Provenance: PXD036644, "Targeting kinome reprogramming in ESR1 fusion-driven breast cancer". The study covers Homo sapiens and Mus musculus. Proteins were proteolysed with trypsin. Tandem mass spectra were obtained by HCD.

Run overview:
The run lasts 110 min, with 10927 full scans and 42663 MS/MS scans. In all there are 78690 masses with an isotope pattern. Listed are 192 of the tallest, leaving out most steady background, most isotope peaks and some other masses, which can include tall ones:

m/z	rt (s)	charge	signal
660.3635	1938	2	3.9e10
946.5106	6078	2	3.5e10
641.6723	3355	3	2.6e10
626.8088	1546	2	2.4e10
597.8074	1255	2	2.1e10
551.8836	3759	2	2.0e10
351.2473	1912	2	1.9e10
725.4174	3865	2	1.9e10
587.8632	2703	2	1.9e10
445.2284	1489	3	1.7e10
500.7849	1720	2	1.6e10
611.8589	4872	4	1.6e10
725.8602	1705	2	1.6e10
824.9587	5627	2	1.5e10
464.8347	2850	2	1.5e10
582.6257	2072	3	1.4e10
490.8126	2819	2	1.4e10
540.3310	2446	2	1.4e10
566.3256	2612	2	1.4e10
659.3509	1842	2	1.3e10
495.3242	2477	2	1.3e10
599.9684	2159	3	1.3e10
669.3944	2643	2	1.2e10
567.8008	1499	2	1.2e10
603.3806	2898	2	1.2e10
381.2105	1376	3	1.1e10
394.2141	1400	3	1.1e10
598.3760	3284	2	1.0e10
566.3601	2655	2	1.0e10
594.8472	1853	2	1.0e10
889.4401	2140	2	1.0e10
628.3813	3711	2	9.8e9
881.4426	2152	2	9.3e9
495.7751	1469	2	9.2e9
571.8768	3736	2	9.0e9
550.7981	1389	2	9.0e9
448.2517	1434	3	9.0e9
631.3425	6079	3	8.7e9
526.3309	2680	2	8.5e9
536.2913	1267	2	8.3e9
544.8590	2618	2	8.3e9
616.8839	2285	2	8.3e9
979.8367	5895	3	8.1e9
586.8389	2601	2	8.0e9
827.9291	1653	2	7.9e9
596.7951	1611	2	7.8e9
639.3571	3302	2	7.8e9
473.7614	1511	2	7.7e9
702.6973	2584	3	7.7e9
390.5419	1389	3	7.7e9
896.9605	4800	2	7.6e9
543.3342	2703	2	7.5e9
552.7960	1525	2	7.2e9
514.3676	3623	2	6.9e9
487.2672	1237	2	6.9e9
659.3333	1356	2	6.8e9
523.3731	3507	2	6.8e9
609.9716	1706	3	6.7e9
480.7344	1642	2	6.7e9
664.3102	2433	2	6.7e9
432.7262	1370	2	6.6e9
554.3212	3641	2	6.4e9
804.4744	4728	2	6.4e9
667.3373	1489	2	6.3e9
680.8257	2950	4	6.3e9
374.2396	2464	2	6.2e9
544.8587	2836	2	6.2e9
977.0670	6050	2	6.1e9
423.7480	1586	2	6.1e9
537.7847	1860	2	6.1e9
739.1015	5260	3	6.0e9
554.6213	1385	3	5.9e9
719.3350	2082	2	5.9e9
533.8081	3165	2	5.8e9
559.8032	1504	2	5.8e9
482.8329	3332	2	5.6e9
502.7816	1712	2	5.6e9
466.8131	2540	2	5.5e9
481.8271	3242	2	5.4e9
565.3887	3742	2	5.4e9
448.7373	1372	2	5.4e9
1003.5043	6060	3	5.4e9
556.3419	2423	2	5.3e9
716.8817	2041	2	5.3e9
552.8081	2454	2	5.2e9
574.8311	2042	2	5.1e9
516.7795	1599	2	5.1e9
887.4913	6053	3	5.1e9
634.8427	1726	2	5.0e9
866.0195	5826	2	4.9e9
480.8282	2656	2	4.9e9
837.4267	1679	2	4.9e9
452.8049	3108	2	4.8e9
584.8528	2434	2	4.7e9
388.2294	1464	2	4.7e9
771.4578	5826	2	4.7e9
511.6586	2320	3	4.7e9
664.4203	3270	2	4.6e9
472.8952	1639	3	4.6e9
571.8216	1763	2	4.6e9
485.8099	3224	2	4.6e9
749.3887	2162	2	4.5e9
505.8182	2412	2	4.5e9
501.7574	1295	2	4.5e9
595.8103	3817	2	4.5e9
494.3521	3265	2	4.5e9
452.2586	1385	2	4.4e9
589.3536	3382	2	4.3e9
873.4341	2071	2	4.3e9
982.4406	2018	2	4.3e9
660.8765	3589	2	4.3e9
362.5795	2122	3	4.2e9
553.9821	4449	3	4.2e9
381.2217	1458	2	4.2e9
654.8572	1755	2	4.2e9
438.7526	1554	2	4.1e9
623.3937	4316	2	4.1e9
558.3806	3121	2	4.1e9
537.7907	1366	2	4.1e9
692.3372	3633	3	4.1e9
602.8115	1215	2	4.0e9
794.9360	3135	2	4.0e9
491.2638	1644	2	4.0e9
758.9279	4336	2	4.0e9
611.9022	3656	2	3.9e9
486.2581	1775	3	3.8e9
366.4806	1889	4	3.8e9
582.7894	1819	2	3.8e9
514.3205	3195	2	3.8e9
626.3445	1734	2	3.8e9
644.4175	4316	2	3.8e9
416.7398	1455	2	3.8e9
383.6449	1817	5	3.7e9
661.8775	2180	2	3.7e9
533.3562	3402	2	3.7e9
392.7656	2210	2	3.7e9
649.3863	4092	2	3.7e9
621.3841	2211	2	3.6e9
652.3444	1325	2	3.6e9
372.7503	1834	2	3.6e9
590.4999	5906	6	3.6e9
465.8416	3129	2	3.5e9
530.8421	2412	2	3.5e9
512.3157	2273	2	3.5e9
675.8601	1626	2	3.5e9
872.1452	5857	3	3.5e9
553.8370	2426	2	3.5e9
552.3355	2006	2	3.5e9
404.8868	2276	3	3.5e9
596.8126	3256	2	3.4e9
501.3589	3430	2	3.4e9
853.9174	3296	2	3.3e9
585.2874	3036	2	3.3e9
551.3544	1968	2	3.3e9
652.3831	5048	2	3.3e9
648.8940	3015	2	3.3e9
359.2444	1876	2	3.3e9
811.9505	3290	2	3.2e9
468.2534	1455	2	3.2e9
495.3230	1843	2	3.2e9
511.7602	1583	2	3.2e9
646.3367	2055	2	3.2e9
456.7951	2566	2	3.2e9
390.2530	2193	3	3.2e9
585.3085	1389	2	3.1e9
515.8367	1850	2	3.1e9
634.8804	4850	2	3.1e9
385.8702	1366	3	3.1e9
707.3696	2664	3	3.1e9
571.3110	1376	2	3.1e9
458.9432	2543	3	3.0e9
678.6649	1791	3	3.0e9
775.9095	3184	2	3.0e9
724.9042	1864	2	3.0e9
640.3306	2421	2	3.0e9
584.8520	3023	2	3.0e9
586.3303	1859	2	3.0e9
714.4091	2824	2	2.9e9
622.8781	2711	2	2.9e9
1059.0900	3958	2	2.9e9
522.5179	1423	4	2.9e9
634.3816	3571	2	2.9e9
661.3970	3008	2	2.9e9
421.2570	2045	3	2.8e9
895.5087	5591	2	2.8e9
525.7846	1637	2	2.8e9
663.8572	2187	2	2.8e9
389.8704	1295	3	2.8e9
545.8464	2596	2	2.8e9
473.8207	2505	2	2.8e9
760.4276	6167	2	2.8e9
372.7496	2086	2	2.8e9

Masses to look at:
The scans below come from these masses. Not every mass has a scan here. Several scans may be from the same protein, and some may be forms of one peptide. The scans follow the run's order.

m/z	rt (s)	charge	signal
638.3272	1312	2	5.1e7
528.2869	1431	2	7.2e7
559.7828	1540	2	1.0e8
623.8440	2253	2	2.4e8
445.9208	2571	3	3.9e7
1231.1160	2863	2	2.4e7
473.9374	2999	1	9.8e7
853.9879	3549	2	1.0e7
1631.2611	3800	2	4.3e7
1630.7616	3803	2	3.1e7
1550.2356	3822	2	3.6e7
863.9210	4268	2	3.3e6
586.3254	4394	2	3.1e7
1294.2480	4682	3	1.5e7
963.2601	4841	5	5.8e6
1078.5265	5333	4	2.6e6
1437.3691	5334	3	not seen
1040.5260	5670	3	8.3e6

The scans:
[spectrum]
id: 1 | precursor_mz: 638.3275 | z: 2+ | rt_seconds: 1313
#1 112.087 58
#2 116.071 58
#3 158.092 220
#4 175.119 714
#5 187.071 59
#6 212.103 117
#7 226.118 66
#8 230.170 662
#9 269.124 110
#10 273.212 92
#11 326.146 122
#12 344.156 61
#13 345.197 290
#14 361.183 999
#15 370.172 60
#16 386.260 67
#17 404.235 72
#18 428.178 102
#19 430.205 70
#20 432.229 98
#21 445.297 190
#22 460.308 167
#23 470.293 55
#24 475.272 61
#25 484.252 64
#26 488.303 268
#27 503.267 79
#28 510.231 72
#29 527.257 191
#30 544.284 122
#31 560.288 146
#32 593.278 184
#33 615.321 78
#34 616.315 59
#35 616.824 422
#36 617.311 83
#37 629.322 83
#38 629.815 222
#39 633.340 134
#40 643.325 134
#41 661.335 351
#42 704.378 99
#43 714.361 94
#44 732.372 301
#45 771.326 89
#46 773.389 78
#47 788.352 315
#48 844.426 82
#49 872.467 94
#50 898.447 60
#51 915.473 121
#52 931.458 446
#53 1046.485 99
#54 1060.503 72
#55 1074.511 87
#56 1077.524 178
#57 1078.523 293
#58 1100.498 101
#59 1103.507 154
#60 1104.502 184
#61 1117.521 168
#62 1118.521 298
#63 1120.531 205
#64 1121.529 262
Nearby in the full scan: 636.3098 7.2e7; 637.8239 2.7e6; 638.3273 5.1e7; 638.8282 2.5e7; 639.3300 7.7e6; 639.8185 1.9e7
Labelled peaks: 175.12 [y1], 544.28 [y5], 615.32 [y6], 773.39 [y8], 844.43 [y9], 931.46 [y10], 345.20 [b1], 432.23 [b2], 503.27 [b3], 560.29 [b4], 661.34 [b5], 732.37 [b6], 158.09 [y1-NH3], 430.21 [y4-NH3], 527.26 [y5-NH3], 643.33 [b5-H2O], 714.36 [b6-H2O], 404.24 [a2], 475.27 [a3], 633.34 [a5], 704.38 [a6], 629.32 [precursor-H2O++], 629.82 [precursor-NH3++], 269.12 [internal PNG], 370.17 [internal PNGT], 112.09 [imm R-NH3], 230.17 [intact tag]
Top candidate: (+229.16)-DSAGTAPNGTR, 99%

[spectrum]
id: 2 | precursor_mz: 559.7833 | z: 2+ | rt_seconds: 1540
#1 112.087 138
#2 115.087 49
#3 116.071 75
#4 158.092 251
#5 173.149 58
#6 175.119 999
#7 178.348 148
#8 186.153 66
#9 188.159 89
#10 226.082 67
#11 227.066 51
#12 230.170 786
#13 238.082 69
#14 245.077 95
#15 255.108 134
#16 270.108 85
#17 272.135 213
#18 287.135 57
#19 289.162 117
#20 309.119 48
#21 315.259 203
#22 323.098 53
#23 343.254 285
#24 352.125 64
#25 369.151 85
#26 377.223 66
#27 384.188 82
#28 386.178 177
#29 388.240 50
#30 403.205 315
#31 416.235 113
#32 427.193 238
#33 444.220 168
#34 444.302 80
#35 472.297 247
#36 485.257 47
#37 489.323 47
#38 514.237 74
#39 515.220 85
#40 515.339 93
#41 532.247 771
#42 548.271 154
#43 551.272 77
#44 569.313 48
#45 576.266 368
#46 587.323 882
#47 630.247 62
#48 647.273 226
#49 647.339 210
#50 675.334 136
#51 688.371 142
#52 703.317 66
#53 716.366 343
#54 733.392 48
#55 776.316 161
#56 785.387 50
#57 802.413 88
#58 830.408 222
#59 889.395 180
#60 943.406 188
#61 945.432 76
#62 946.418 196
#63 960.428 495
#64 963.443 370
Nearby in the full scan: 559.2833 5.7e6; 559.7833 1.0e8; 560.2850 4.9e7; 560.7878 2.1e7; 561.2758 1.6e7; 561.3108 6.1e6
Labelled peaks: 175.12 [y1], 289.16 [y2], 403.21 [y3], 532.25 [y4], 647.27 [y5], 776.32 [y6], 343.25 [b1], 472.30 [b2], 587.32 [b3], 716.37 [b4], 830.41 [b5], 158.09 [y1-NH3], 272.14 [y2-NH3], 386.18 [y3-NH3], 514.24 [y4-H2O], 515.22 [y4-NH3], 630.25 [y5-NH3], 569.31 [b3-H2O], 315.26 [a1], 444.30 [a2], 688.37 [a4], 802.41 [a5], 551.27 [precursor-NH3++], 227.07 [internal ED-H2O], 245.08 [internal ED], 112.09 [imm R-NH3], 230.17 [intact tag]
Top candidate: (+229.16)-LEDENNR, 99%

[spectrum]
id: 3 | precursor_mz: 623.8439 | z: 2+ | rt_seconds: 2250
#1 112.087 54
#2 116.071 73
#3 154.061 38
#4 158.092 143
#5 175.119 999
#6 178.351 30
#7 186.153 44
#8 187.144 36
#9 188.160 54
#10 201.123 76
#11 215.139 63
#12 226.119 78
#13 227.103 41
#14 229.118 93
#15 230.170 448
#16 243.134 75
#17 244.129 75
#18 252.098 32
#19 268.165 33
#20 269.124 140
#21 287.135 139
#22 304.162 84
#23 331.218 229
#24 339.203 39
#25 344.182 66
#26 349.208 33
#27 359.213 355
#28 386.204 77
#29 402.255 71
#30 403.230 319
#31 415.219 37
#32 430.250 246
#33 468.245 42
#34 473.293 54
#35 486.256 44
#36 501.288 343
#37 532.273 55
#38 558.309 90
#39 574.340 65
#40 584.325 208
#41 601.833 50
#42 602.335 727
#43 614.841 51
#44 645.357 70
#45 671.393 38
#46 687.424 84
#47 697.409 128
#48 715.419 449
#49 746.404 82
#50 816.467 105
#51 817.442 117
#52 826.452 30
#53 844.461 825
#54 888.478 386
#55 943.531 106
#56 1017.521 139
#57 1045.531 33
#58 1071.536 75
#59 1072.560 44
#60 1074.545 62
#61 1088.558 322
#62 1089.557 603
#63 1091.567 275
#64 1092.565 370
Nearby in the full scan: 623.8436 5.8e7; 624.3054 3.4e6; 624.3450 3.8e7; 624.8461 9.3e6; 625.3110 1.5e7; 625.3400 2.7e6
Labelled peaks: 175.12 [y1], 304.16 [y2], 403.23 [y3], 532.27 [y4], 645.36 [y5], 746.40 [y6], 817.44 [y7], 888.48 [y8], 359.21 [b1], 430.25 [b2], 501.29 [b3], 602.34 [b4], 715.42 [b5], 844.46 [b6], 943.53 [b7], 158.09 [y1-NH3], 287.14 [y2-NH3], 386.20 [y3-NH3], 584.33 [b4-H2O], 697.41 [b5-H2O], 826.45 [b6-H2O], 331.22 [a1], 402.26 [a2], 473.29 [a3], 574.34 [a4], 687.42 [a5], 816.47 [a6], 614.84 [precursor-H2O++], 187.14 [internal TL-CO], 201.12 [internal EV-CO], 215.14 [internal TL], 226.12 [internal AAT-H2O], 229.12 [internal EV], 243.13 [internal LE], 244.13 [internal AAT], 344.18 [internal TLE], 415.22 [internal ATLE], 112.09 [imm R-NH3], 230.17 [intact tag]
Top candidate: (+229.16)-EAATLEVER, 99%

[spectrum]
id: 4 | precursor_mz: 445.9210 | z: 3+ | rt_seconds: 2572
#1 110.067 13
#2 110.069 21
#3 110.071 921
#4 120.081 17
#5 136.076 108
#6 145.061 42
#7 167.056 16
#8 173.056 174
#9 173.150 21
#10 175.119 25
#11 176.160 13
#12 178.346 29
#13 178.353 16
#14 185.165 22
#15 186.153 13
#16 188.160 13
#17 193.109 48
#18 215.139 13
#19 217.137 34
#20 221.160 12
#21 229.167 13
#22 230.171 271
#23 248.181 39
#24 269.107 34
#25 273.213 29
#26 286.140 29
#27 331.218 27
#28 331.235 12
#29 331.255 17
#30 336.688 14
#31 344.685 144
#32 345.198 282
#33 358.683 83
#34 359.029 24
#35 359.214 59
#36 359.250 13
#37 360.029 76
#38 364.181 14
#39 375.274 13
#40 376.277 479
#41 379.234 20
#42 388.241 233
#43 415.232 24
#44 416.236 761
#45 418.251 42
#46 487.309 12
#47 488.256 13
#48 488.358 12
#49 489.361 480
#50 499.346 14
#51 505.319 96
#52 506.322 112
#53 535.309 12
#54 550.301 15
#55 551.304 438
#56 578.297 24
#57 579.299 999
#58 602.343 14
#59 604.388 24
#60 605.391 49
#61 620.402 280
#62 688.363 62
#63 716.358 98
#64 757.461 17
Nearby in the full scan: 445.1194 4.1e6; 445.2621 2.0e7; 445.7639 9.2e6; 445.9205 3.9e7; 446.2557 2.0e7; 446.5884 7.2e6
Labelled peaks: 376.28 [y1], 489.36 [y2], 620.40 [y3], 757.46 [y4], 379.23 [y4++], 345.20 [b1], 416.24 [b2], 579.30 [b3], 716.36 [b4], 358.68 [b4++], 359.25 [y1-NH3], 388.24 [a2], 551.30 [a3], 688.36 [a4], 269.11 [internal HM], 110.07 [imm H], 136.08 [imm Y], 230.17 [intact tag]
Top candidate: (+229.16)-DAYHMLK(+229.16), 99%

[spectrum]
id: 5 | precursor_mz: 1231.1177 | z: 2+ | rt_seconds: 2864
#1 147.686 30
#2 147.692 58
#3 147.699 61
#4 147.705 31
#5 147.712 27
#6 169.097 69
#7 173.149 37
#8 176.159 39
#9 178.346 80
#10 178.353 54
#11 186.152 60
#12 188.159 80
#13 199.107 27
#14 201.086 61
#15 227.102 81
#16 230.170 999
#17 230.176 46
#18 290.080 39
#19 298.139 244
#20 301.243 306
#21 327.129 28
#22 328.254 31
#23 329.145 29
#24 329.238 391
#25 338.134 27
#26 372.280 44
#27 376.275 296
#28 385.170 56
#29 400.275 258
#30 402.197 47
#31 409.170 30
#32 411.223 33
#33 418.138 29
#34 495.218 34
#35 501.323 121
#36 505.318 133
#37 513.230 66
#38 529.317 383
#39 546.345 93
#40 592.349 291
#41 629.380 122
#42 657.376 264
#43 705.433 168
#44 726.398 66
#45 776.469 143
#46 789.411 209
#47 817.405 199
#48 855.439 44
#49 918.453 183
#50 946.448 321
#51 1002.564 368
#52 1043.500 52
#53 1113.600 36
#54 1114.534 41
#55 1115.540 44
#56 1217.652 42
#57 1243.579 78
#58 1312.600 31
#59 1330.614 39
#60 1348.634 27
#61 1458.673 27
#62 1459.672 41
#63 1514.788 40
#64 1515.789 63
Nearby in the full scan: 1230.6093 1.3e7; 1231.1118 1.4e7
Labelled peaks: 376.28 [y1], 505.32 [y2], 592.35 [y3], 705.43 [y4], 776.47 [y5], 1002.56 [y7], 1217.65 [y9], 1514.79 [y12], 329.24 [b1], 400.28 [b2], 529.32 [b3], 657.38 [b4], 817.41 [b5], 946.45 [b6], 1043.50 [b7], 1114.53 [b8], 1243.58 [b9], 1330.61 [b10], 1458.67 [b11], 1113.60 [y8-NH3], 1312.60 [b10-H2O], 301.24 [a1], 372.28 [a2], 501.32 [a3], 629.38 [a4], 789.41 [a5], 918.45 [a6], 169.10 [internal PA], 199.11 [internal EP-CO], 201.09 [internal AE], 227.10 [internal EP], 290.08 [internal C(+57.02)E], 298.14 [internal EPA], 329.15 [internal AEQ], 385.17 [internal PAES], 411.22 [internal PEAL], 418.14 [internal EQC(+57.02)], 513.23 [internal PAESQ], 230.17 [intact tag], 1115.54 [b8 isotope], 1459.67 [b11 isotope], 1515.79 [y12 isotope]
Top candidate: (+229.16)-VAEQC(+57.02)EPAESQPEALSEK(+229.16) at M+1, 99%

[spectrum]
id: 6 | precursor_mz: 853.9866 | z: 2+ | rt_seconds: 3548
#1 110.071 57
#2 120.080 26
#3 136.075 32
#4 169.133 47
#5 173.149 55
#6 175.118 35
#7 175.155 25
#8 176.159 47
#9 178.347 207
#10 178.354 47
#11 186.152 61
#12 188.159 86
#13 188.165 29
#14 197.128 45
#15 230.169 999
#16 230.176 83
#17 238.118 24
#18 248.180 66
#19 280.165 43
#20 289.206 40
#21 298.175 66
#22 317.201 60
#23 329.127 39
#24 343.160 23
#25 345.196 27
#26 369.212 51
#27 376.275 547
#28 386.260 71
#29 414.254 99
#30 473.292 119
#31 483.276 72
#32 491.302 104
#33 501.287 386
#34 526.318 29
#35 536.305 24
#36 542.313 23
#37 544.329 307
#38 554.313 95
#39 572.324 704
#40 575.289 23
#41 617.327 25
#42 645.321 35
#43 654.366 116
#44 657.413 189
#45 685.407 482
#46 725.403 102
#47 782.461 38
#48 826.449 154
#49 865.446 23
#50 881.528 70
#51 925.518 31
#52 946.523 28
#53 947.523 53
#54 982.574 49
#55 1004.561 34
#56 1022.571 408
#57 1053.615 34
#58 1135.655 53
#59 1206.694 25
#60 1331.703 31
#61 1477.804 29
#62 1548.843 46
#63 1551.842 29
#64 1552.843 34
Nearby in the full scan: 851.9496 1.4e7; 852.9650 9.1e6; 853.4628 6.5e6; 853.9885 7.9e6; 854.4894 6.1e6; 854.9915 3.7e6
Labelled peaks: 376.28 [y1], 491.30 [y2], 654.37 [y3], 725.40 [y4], 826.45 [y5], 925.52 [y6], 1022.57 [y7], 1135.66 [y8], 1206.69 [y9], 414.25 [b2], 501.29 [b3], 572.32 [b4], 685.41 [b5], 782.46 [b6], 881.53 [b7], 982.57 [b8], 1053.62 [b9], 1331.70 [b11], 1004.56 [y7-H2O], 483.28 [b3-H2O], 554.31 [b4-H2O], 386.26 [a2], 473.29 [a3], 544.33 [a4], 657.41 [a5], 169.13 [internal PV-CO], 197.13 [internal PV], 280.17 [internal PVT-H2O], 298.18 [internal PVT], 369.21 [internal SALP], 136.08 [imm Y], 230.17 [intact tag]
Top candidate: (+229.16)-PSSALPVTAYDK(+229.16), 99%

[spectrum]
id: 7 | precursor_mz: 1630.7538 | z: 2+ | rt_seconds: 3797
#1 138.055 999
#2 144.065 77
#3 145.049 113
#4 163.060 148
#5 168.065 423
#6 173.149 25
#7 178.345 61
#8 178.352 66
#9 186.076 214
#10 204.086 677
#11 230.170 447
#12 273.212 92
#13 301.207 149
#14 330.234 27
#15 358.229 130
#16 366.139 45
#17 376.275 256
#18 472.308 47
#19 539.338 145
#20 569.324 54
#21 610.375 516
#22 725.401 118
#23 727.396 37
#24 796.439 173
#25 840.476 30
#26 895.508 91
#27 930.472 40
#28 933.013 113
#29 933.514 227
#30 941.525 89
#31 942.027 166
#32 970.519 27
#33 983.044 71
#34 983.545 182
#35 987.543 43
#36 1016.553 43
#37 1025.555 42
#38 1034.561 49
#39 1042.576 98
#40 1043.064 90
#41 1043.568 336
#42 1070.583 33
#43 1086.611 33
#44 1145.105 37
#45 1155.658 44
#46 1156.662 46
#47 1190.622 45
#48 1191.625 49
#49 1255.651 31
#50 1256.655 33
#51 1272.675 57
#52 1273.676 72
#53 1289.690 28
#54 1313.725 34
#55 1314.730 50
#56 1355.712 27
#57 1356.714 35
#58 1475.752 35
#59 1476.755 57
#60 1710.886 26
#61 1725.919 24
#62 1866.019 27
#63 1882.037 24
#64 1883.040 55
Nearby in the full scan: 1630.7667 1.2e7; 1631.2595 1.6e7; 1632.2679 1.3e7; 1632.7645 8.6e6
Labelled peaks: 376.28 [y1], 539.34 [y2], 610.38 [y3], 725.40 [y4], 796.44 [y5], 895.51 [y6], 1042.58 [y7], 1155.66 [y8], 1313.73 [y10], 301.21 [b1], 358.23 [b2], 569.32 [b4], 727.40 [b6], 840.48 [b7], 987.54 [b8], 1086.61 [b9], 1272.68 [b11], 1025.56 [y7-NH3], 970.52 [b8-NH3], 1255.65 [b11-NH3], 273.21 [a1], 330.23 [a2], 138.06 [ox HexNAc fragment], 144.07 [ox HexNAc fragment], 168.07 [ox HexNAc-2H2O], 186.08 [ox HexNAc-H2O], 204.09 [ox HexNAc], 366.14 [ox HexHexNAc], 941.53 [Y0++], 1043.06 [Y1++], 1882.04 [Y0], 230.17 [intact tag], 942.03 [Y0++ isotope], 1156.66 [y8 isotope], 1256.66 [b11-NH3 isotope], 1273.68 [b11 isotope], 1314.73 [y10 isotope]
Top candidate: (+229.16)-AGPNGTLFVADAYK(+229.16) with an N-glycan of about 1378 Da, composition not settled, 90%

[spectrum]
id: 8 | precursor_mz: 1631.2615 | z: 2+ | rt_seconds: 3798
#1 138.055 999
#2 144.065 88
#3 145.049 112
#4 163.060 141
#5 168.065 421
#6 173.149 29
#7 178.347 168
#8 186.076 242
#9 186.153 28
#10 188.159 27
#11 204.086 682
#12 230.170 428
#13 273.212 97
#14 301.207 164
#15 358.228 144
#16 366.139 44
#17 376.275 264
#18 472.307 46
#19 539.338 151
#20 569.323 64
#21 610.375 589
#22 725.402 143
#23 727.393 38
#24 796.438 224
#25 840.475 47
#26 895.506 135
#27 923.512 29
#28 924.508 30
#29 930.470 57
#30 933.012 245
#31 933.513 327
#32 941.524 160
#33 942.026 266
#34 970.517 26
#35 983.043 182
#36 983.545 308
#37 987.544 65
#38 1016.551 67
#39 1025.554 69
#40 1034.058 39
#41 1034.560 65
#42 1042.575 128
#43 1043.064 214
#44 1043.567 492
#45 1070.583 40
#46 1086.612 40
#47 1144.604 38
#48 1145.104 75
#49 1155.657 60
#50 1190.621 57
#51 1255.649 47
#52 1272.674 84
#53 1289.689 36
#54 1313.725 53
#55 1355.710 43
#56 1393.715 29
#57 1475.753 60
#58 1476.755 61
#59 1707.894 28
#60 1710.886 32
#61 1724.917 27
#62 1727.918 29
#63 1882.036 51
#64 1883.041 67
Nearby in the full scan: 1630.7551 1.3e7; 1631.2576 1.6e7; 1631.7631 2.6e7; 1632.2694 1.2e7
Labelled peaks: 376.28 [y1], 539.34 [y2], 610.38 [y3], 725.40 [y4], 796.44 [y5], 895.51 [y6], 1042.58 [y7], 1155.66 [y8], 1313.73 [y10], 301.21 [b1], 358.23 [b2], 569.32 [b4], 727.39 [b6], 840.48 [b7], 987.54 [b8], 1086.61 [b9], 1272.67 [b11], 1025.55 [y7-NH3], 970.52 [b8-NH3], 1255.65 [b11-NH3], 273.21 [a1], 138.06 [ox HexNAc fragment], 144.07 [ox HexNAc fragment], 168.07 [ox HexNAc-2H2O], 186.08 [ox HexNAc-H2O], 204.09 [ox HexNAc], 366.14 [ox HexHexNAc], 941.52 [Y0++], 1043.06 [Y1++], 1144.60 [Y2++], 1882.04 [Y0], 230.17 [intact tag], 942.03 [Y0++ isotope], 1043.57 [Y1++ isotope], 1145.10 [Y2++ isotope], 1883.04 [Y0 isotope]
Top candidate: (+229.16)-AGPN(+1378.48)GTLFVADAYK(+229.16) at M+1, 90%

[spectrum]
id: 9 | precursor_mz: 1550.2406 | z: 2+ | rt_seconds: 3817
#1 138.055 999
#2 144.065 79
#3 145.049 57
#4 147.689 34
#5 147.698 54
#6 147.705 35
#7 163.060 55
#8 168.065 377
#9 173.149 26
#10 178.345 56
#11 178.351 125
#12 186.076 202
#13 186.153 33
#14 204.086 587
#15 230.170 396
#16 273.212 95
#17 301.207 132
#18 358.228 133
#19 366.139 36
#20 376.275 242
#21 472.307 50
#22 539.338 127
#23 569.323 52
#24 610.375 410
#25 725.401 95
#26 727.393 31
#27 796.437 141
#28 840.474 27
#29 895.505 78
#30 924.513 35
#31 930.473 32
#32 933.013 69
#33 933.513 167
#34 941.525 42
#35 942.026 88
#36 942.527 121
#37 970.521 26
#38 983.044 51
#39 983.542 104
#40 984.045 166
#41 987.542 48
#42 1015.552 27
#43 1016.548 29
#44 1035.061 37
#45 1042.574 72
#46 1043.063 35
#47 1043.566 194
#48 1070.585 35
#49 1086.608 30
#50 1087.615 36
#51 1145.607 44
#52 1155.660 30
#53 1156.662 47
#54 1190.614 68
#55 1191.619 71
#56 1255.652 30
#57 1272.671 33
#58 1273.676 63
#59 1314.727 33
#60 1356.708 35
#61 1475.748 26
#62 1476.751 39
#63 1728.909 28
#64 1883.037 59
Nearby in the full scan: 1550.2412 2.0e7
Labelled peaks: 376.28 [y1], 539.34 [y2], 610.38 [y3], 725.40 [y4], 796.44 [y5], 895.51 [y6], 1042.57 [y7], 1155.66 [y8], 301.21 [b1], 358.23 [b2], 569.32 [b4], 727.39 [b6], 840.47 [b7], 987.54 [b8], 1086.61 [b9], 1272.67 [b11], 970.52 [b8-NH3], 1255.65 [b11-NH3], 273.21 [a1], 138.06 [ox HexNAc fragment], 144.07 [ox HexNAc fragment], 168.07 [ox HexNAc-2H2O], 186.08 [ox HexNAc-H2O], 204.09 [ox HexNAc], 366.14 [ox HexHexNAc], 941.53 [Y0++], 1043.06 [Y1++], 230.17 [intact tag], 942.03 [Y0++ isotope], 942.53 [Y0++ 2nd isotope], 1043.57 [Y1++ isotope], 1087.62 [b9 isotope], 1156.66 [y8 isotope], 1273.68 [b11 isotope]
Top candidate: (+229.16)-AGPN(+1216.42)GTLFVADAYK(+229.16) at M+1, 90%

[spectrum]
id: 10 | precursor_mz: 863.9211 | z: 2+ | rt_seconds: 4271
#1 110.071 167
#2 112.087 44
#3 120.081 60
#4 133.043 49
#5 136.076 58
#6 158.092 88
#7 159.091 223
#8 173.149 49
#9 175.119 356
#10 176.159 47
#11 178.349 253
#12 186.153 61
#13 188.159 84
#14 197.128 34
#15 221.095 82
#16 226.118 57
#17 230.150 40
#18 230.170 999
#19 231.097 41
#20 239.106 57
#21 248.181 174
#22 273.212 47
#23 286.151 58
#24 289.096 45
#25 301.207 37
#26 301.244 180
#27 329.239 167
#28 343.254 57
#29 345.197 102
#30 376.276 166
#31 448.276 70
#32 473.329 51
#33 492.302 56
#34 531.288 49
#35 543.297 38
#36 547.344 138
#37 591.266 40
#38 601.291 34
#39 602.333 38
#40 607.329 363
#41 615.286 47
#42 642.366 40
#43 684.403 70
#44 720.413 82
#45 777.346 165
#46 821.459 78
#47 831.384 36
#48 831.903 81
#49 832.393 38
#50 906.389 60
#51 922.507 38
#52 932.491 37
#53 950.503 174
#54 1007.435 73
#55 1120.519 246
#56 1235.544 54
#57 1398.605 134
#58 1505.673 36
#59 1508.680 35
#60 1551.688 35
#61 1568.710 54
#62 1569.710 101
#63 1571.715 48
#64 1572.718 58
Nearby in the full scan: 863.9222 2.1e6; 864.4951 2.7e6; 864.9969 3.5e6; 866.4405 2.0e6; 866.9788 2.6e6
Labelled peaks: 175.12 [y1], 591.27 [y5], 777.35 [y6], 906.39 [y7], 1007.44 [y8], 1120.52 [y9], 1235.54 [y10], 1398.61 [y11], 329.24 [b1], 492.30 [b2], 607.33 [b3], 720.41 [b4], 821.46 [b5], 950.50 [b6], 158.09 [y1-NH3], 286.15 [y2-NH3], 932.49 [b6-H2O], 301.24 [a1], 922.51 [a6], 231.10 [internal TE], 289.10 [internal C(+57.02)Q], 112.09 [imm R-NH3], 133.04 [imm C(cam)], 136.08 [imm Y], 159.09 [imm W], 230.17 [intact tag]
Top candidate: (+229.16)-VYDITEWAGC(+57.02)QR, 99%

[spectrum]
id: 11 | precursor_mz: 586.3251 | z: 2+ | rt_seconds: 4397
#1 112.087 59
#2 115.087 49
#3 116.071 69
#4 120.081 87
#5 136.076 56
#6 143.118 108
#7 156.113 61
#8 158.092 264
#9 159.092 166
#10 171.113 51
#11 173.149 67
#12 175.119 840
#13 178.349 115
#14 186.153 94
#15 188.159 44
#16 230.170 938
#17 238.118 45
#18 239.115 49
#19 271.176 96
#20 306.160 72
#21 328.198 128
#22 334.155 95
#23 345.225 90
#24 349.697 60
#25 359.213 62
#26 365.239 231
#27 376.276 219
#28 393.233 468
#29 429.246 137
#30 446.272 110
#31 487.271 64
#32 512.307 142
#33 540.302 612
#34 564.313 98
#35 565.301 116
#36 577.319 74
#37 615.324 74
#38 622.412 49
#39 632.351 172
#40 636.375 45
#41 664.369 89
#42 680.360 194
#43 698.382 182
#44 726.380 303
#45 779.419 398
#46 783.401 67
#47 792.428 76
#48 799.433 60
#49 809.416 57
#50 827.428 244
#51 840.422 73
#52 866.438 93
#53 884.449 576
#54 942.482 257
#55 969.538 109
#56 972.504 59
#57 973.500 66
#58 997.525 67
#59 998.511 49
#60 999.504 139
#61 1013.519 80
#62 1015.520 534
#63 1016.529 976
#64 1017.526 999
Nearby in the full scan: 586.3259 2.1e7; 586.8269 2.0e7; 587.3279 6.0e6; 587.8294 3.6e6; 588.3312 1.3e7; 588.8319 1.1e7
Labelled peaks: 175.12 [y1], 345.23 [y3], 446.27 [y4], 632.35 [y5], 779.42 [y6], 393.23 [b1], 540.30 [b2], 726.38 [b3], 827.43 [b4], 884.45 [b5], 997.53 [b6], 158.09 [y1-NH3], 271.18 [y2-NH3], 328.20 [y3-NH3], 429.25 [y4-NH3], 615.32 [y5-NH3], 809.42 [b4-H2O], 866.44 [b5-H2O], 365.24 [a1], 512.31 [a2], 698.38 [a3], 799.43 [a4], 969.54 [a6], 577.32 [precursor-H2O++], 143.12 [internal GL-CO], 171.11 [internal GL], 306.16 [internal FW-CO], 334.16 [internal FW], 112.09 [imm R-NH3], 120.08 [imm F], 136.08 [imm Y], 159.09 [imm W], 230.17 [intact tag]
Top candidate: (+229.16)-YFWTGLR, 99%

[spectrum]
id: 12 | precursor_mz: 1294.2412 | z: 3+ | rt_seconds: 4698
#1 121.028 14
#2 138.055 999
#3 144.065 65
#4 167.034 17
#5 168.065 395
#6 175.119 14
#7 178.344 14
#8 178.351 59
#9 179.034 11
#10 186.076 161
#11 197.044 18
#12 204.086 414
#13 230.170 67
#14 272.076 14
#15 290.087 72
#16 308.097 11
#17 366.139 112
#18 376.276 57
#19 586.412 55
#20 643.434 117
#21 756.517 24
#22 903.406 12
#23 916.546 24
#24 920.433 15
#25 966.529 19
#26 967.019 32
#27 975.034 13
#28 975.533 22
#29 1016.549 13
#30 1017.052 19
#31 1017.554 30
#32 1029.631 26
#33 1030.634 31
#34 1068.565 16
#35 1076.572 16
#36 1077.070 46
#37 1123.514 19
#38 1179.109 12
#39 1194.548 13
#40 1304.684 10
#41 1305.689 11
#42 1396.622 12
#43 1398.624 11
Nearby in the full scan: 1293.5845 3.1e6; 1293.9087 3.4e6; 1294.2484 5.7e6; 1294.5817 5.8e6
Labelled peaks: 376.28 [y1], 586.41 [y3], 643.43 [y4], 756.52 [y5], 916.55 [y6], 1029.63 [y7], 1304.68 [y9], 920.43 [b6], 903.41 [b6-NH3], 138.06 [ox HexNAc fragment], 144.07 [ox HexNAc fragment], 168.07 [ox HexNAc-2H2O], 186.08 [ox HexNAc-H2O], 204.09 [ox HexNAc], 366.14 [ox HexHexNAc], 975.03 [Y0++], 1076.57 [Y1++], 230.17 [intact tag], 975.53 [Y0++ isotope], 1030.63 [y7 isotope], 1305.69 [y9 isotope]
Top candidate: (+229.16)-NSTLC(+57.02)DLC(+57.02)IGPLK(+229.16) plus an N-glycan near 1931 Da; its composition is open, taking the precursor as the M+1 isotope peak, 90%

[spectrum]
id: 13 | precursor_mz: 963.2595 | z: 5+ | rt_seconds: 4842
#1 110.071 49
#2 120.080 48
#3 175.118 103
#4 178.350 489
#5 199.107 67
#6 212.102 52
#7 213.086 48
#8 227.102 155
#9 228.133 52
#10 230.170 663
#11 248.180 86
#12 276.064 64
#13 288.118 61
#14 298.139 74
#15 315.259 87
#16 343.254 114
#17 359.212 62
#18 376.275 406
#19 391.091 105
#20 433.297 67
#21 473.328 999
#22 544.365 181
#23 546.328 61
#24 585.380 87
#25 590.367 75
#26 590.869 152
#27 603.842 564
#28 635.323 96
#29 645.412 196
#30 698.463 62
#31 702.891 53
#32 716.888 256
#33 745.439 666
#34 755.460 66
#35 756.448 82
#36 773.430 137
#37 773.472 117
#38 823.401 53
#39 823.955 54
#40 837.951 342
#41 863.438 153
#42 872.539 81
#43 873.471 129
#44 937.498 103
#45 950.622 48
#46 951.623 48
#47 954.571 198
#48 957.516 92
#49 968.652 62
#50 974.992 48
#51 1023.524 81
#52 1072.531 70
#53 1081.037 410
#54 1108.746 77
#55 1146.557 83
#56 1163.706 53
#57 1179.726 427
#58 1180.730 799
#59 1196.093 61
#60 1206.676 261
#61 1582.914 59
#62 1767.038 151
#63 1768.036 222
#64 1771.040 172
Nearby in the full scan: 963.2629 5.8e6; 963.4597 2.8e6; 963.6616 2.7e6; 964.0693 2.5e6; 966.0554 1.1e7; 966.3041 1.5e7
Labelled peaks: 376.28 [y1], 473.33 [y2], 544.37 [y3], 645.41 [y4], 773.47 [y5], 872.54 [y6], 359.21 [b1], 635.32 [b3], 546.33 [b5++], 1206.68 [b6], 603.84 [b6++], 716.89 [b8++], 773.43 [b9++], 837.95 [b10++], 873.47 [b11++], 937.50 [b12++], 1023.52 [b14++], 1081.04 [b15++], 1146.56 [b16++], 1196.09 [b17++], 755.46 [y5-H2O], 756.45 [y5-NH3], 1072.53 [b15-NH3++], 199.11 [internal PE-CO], 213.09 [internal DP], 227.10 [internal PE], 228.13 [internal NL], 276.06 [internal C(+57.02)D], 298.14 [internal PEA], 391.09 [internal C(+57.02)DD], 120.08 [imm F], 230.17 [intact tag]
Top candidate: (+229.16)-EFEVK(+229.16)DPELEAQGDDMVC(+57.02)DDPEAGEMTSENLVQTAPK(+229.16) at M+1, 80% / (+229.16)-EFEVK(+229.16)DPELEAQGDDMVC(+57.02)DDPEAGEMTSEN(+0.98)LVQTAPK(+229.16), 20%

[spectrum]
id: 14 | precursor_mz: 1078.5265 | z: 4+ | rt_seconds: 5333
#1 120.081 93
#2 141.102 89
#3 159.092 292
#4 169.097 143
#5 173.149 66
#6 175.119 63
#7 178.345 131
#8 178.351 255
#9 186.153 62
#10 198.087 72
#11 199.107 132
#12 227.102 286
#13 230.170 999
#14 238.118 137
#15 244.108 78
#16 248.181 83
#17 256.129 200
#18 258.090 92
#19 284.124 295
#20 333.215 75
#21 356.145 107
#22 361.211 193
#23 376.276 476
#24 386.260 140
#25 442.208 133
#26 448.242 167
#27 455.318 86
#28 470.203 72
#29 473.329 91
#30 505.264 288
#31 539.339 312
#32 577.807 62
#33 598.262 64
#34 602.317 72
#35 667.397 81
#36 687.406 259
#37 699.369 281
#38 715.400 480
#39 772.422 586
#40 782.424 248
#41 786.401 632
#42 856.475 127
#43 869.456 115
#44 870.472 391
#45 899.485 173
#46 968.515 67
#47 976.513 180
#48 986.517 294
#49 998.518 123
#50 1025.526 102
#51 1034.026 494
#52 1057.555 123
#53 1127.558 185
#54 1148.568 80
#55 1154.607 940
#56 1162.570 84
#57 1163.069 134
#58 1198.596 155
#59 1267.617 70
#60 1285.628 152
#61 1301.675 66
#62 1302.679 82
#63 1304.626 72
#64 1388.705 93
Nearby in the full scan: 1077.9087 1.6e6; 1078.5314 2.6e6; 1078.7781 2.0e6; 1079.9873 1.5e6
Labelled peaks: 376.28 [y1], 539.34 [y2], 699.37 [y3], 786.40 [y4], 899.49 [y5], 986.52 [y6], 1057.56 [y7], 1154.61 [y8], 577.81 [y8++], 1301.68 [y9], 1388.71 [y10], 361.21 [b1], 448.24 [b2], 505.26 [b3], 602.32 [b4], 715.40 [b5], 772.42 [b6], 998.52 [b8], 1127.56 [b9], 1198.60 [b10], 1285.63 [b11], 870.47 [b13++], 976.51 [b15++], 1034.03 [b16++], 1162.57 [b18++], 968.52 [y6-H2O], 1267.62 [b11-H2O], 333.22 [a1], 687.41 [a5], 141.10 [internal PA-CO], 169.10 [internal PA], 199.11 [internal PE-CO], 227.10 [internal PE], 238.12 [internal ASP-H2O], 244.11 [internal GW], 256.13 [internal ASP], 258.09 [internal PC(+57.02)], 284.12 [internal GPE], 356.15 [internal PEE], 455.32 [internal PK(+229.16)], 470.20 [internal PEGW], 598.26 [internal PEGWQ], 667.40 [internal PK(+229.16)PD], 782.42 [internal PK(+229.16)PDD], 120.08 [imm F], 159.09 [imm W], 230.17 [intact tag], 1163.07 [b18++ isotope], 1302.68 [y9 isotope]
Top candidate: (+229.16)-MSGPLGPEEASPK(+229.16)PDDPC(+57.02)PEGWQSFPASLSC(+57.02)YK(+229.16) at M+2, 98%

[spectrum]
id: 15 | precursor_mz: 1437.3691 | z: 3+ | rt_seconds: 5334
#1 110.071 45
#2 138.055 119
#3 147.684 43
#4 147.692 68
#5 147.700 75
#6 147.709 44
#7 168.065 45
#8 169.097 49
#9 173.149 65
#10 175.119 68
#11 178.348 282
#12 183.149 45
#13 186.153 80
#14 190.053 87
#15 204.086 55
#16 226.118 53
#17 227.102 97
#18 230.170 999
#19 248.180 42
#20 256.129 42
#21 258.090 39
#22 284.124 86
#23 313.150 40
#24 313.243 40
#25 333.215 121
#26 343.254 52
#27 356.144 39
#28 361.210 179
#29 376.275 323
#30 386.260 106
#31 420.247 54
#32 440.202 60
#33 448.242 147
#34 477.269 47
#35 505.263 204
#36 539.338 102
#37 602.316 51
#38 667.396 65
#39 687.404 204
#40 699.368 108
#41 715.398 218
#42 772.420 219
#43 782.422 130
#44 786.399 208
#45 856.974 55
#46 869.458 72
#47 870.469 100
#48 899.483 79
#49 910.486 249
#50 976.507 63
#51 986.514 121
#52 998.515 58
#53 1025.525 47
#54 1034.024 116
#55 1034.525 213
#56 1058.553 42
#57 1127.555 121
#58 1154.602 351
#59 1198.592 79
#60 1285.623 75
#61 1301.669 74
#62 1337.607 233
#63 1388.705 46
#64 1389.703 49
Labelled peaks: 376.28 [y1], 539.34 [y2], 699.37 [y3], 786.40 [y4], 899.48 [y5], 986.51 [y6], 1154.60 [y8], 1301.67 [y9], 1388.71 [y10], 361.21 [b1], 448.24 [b2], 505.26 [b3], 602.32 [b4], 715.40 [b5], 772.42 [b6], 998.52 [b8], 1127.56 [b9], 1198.59 [b10], 1285.62 [b11], 870.47 [b13++], 976.51 [b15++], 1034.02 [b16++], 910.49 [b14-NH3++], 333.22 [a1], 420.25 [a2], 477.27 [a3], 687.40 [a5], 169.10 [internal PA], 227.10 [internal PE], 256.13 [internal ASP], 258.09 [internal PC(+57.02)], 284.12 [internal GPE], 356.14 [internal PEE], 667.40 [internal PK(+229.16)PD], 782.42 [internal PK(+229.16)PDD], 230.17 [intact tag], 1034.53 [b16++ isotope], 1389.70 [y10 isotope]
Top candidate: (+229.16)-MSGPLGPEEASPK(+229.16)PDDPC(+57.02)PEGWQSFPASLSC(+57.02)YK(+229.16) at M+1, 98%

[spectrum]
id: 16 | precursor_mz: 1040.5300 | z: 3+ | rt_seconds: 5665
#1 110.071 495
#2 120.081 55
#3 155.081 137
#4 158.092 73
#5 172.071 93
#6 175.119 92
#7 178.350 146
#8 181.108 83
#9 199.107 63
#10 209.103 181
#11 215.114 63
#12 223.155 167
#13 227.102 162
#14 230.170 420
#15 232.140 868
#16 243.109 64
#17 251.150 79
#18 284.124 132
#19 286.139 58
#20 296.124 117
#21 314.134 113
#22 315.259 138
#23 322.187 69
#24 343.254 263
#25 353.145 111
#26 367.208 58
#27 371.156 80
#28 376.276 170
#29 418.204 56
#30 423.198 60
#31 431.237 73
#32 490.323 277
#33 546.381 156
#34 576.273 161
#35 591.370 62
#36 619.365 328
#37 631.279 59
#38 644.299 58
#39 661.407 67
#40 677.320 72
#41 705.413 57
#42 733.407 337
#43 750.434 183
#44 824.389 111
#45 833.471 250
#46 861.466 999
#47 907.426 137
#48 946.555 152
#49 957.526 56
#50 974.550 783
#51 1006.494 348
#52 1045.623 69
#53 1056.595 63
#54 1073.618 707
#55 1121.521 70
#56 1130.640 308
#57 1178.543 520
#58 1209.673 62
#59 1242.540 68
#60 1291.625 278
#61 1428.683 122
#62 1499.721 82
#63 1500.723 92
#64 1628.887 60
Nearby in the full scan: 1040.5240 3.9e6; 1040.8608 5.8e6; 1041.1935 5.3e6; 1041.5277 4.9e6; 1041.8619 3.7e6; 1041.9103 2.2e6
Labelled peaks: 175.12 [y1], 232.14 [y2], 418.20 [y4], 576.27 [y6], 677.32 [y7], 824.39 [y8], 1242.54 [y12], 343.25 [b1], 490.32 [b2], 619.37 [b3], 733.41 [b4], 861.47 [b5], 974.55 [b6], 1073.62 [b7], 1130.64 [b8], 158.09 [y1-NH3], 215.11 [y2-NH3], 907.43 [y9-CH4SO], 1006.49 [y10-CH4SO], 1121.52 [y11-CH4SO], 1178.54 [y12-CH4SO], 1291.63 [y13-CH4SO], 1428.68 [y14-CH4SO], 1499.72 [y15-CH4SO], 957.53 [b6-NH3], 1056.60 [b7-NH3], 1209.67 [b9-H2O], 315.26 [a1], 591.37 [a3], 705.41 [a4], 833.47 [a5], 946.56 [a6], 1045.62 [a7], 155.08 [internal GP], 181.11 [internal AH-CO], 199.11 [internal PE-CO], 209.10 [internal AH], 223.16 [internal HI-CO], 227.10 [internal PE], 243.11 [internal NQ], 251.15 [internal HI], 284.12 [internal GPE], 286.14 [internal IGD], 296.12 [internal PES-H2O], 314.13 [internal PES], 322.19 [internal IAH], 371.16 [internal GPES], 423.20 [internal HIGD], 110.07 [imm H], 120.08 [imm F], 230.17 [intact tag], 1500.72 [y15-CH4SO isotope]
Top candidate: (+229.16)-LFENQLVGPESIAHIGDVM(+15.99)FTGTADGR, 99%

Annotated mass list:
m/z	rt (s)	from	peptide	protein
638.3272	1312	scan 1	(+229.16)-DSAGTAPNGTR	DNAJC14
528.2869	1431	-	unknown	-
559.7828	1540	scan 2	(+229.16)-LEDENNR	TMF1
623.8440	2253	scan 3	(+229.16)-EAATLEVER	HDGF
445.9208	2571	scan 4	(+229.16)-DAYHMLK(+229.16)	GGA3
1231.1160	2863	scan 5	(+229.16)-VAEQC(+57.02)EPAESQPEALSEK(+229.16) at M+1	TMF1
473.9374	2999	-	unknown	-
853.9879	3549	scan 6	(+229.16)-PSSALPVTAYDK(+229.16)	GGA3
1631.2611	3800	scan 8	(+229.16)-AGPN(+1378.48)GTLFVADAYK(+229.16) at M+1	APMAP
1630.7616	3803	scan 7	(+229.16)-AGPNGTLFVADAYK(+229.16) carrying about 1378 Da of N-glycan of unsettled composition	APMAP
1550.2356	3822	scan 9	(+229.16)-AGPN(+1216.42)GTLFVADAYK(+229.16) at M+1	APMAP
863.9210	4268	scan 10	(+229.16)-VYDITEWAGC(+57.02)QR	DNAJC14
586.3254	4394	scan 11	(+229.16)-YFWTGLR	LY75
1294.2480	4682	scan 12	(+229.16)-NSTLC(+57.02)DLC(+57.02)IGPLK(+229.16), glycosylated (about 1931 Da of glycan, composition uncertain), taking the precursor as the M+1 isotope peak	Tf
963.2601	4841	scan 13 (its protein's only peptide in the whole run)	(+229.16)-EFEVK(+229.16)DPELEAQGDDMVC(+57.02)DDPEAGEMTSENLVQTAPK(+229.16) at M+1 (uncertain)	DDX24 (rests on one peptide)
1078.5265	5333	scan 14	(+229.16)-MSGPLGPEEASPK(+229.16)PDDPC(+57.02)PEGWQSFPASLSC(+57.02)YK(+229.16) at M+2	LY75
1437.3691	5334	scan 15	(+229.16)-MSGPLGPEEASPK(+229.16)PDDPC(+57.02)PEGWQSFPASLSC(+57.02)YK(+229.16) at M+1	LY75
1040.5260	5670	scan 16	(+229.16)-LFENQLVGPESIAHIGDVM(+15.99)FTGTADGR	APMAP

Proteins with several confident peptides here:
- Scans 1 and 10: 2 peptides of DnaJ homolog subfamily C member 14 (DNAJC14, Q6Y2X3). These scans cover residues 41-51 and 594-605 of its 702 residues.
- Scans 2 and 5: 2 peptides of TATA element modulatory factor (TMF1, P82094). These scans cover residues 427-444 and 859-865 of its 1093 residues.
- Scans 4 and 6: 2 peptides of ADP-ribosylation factor-binding protein GGA3 (GGA3, Q9NZ52). These scans cover residues 133-139 and 593-604 of its 723 residues.
- Scans 7, 8, 9 and 16: 2 peptides of Adipocyte plasma membrane-associated protein (APMAP, Q9HDC9). These scans cover residues 94-120 and 157-170 of its 416 residues.
- Scans 11, 14 and 15: 2 peptides of Lymphocyte antigen 75 (LY75, O60449). These scans cover residues 555-561 and 626-658 of its 1722 residues.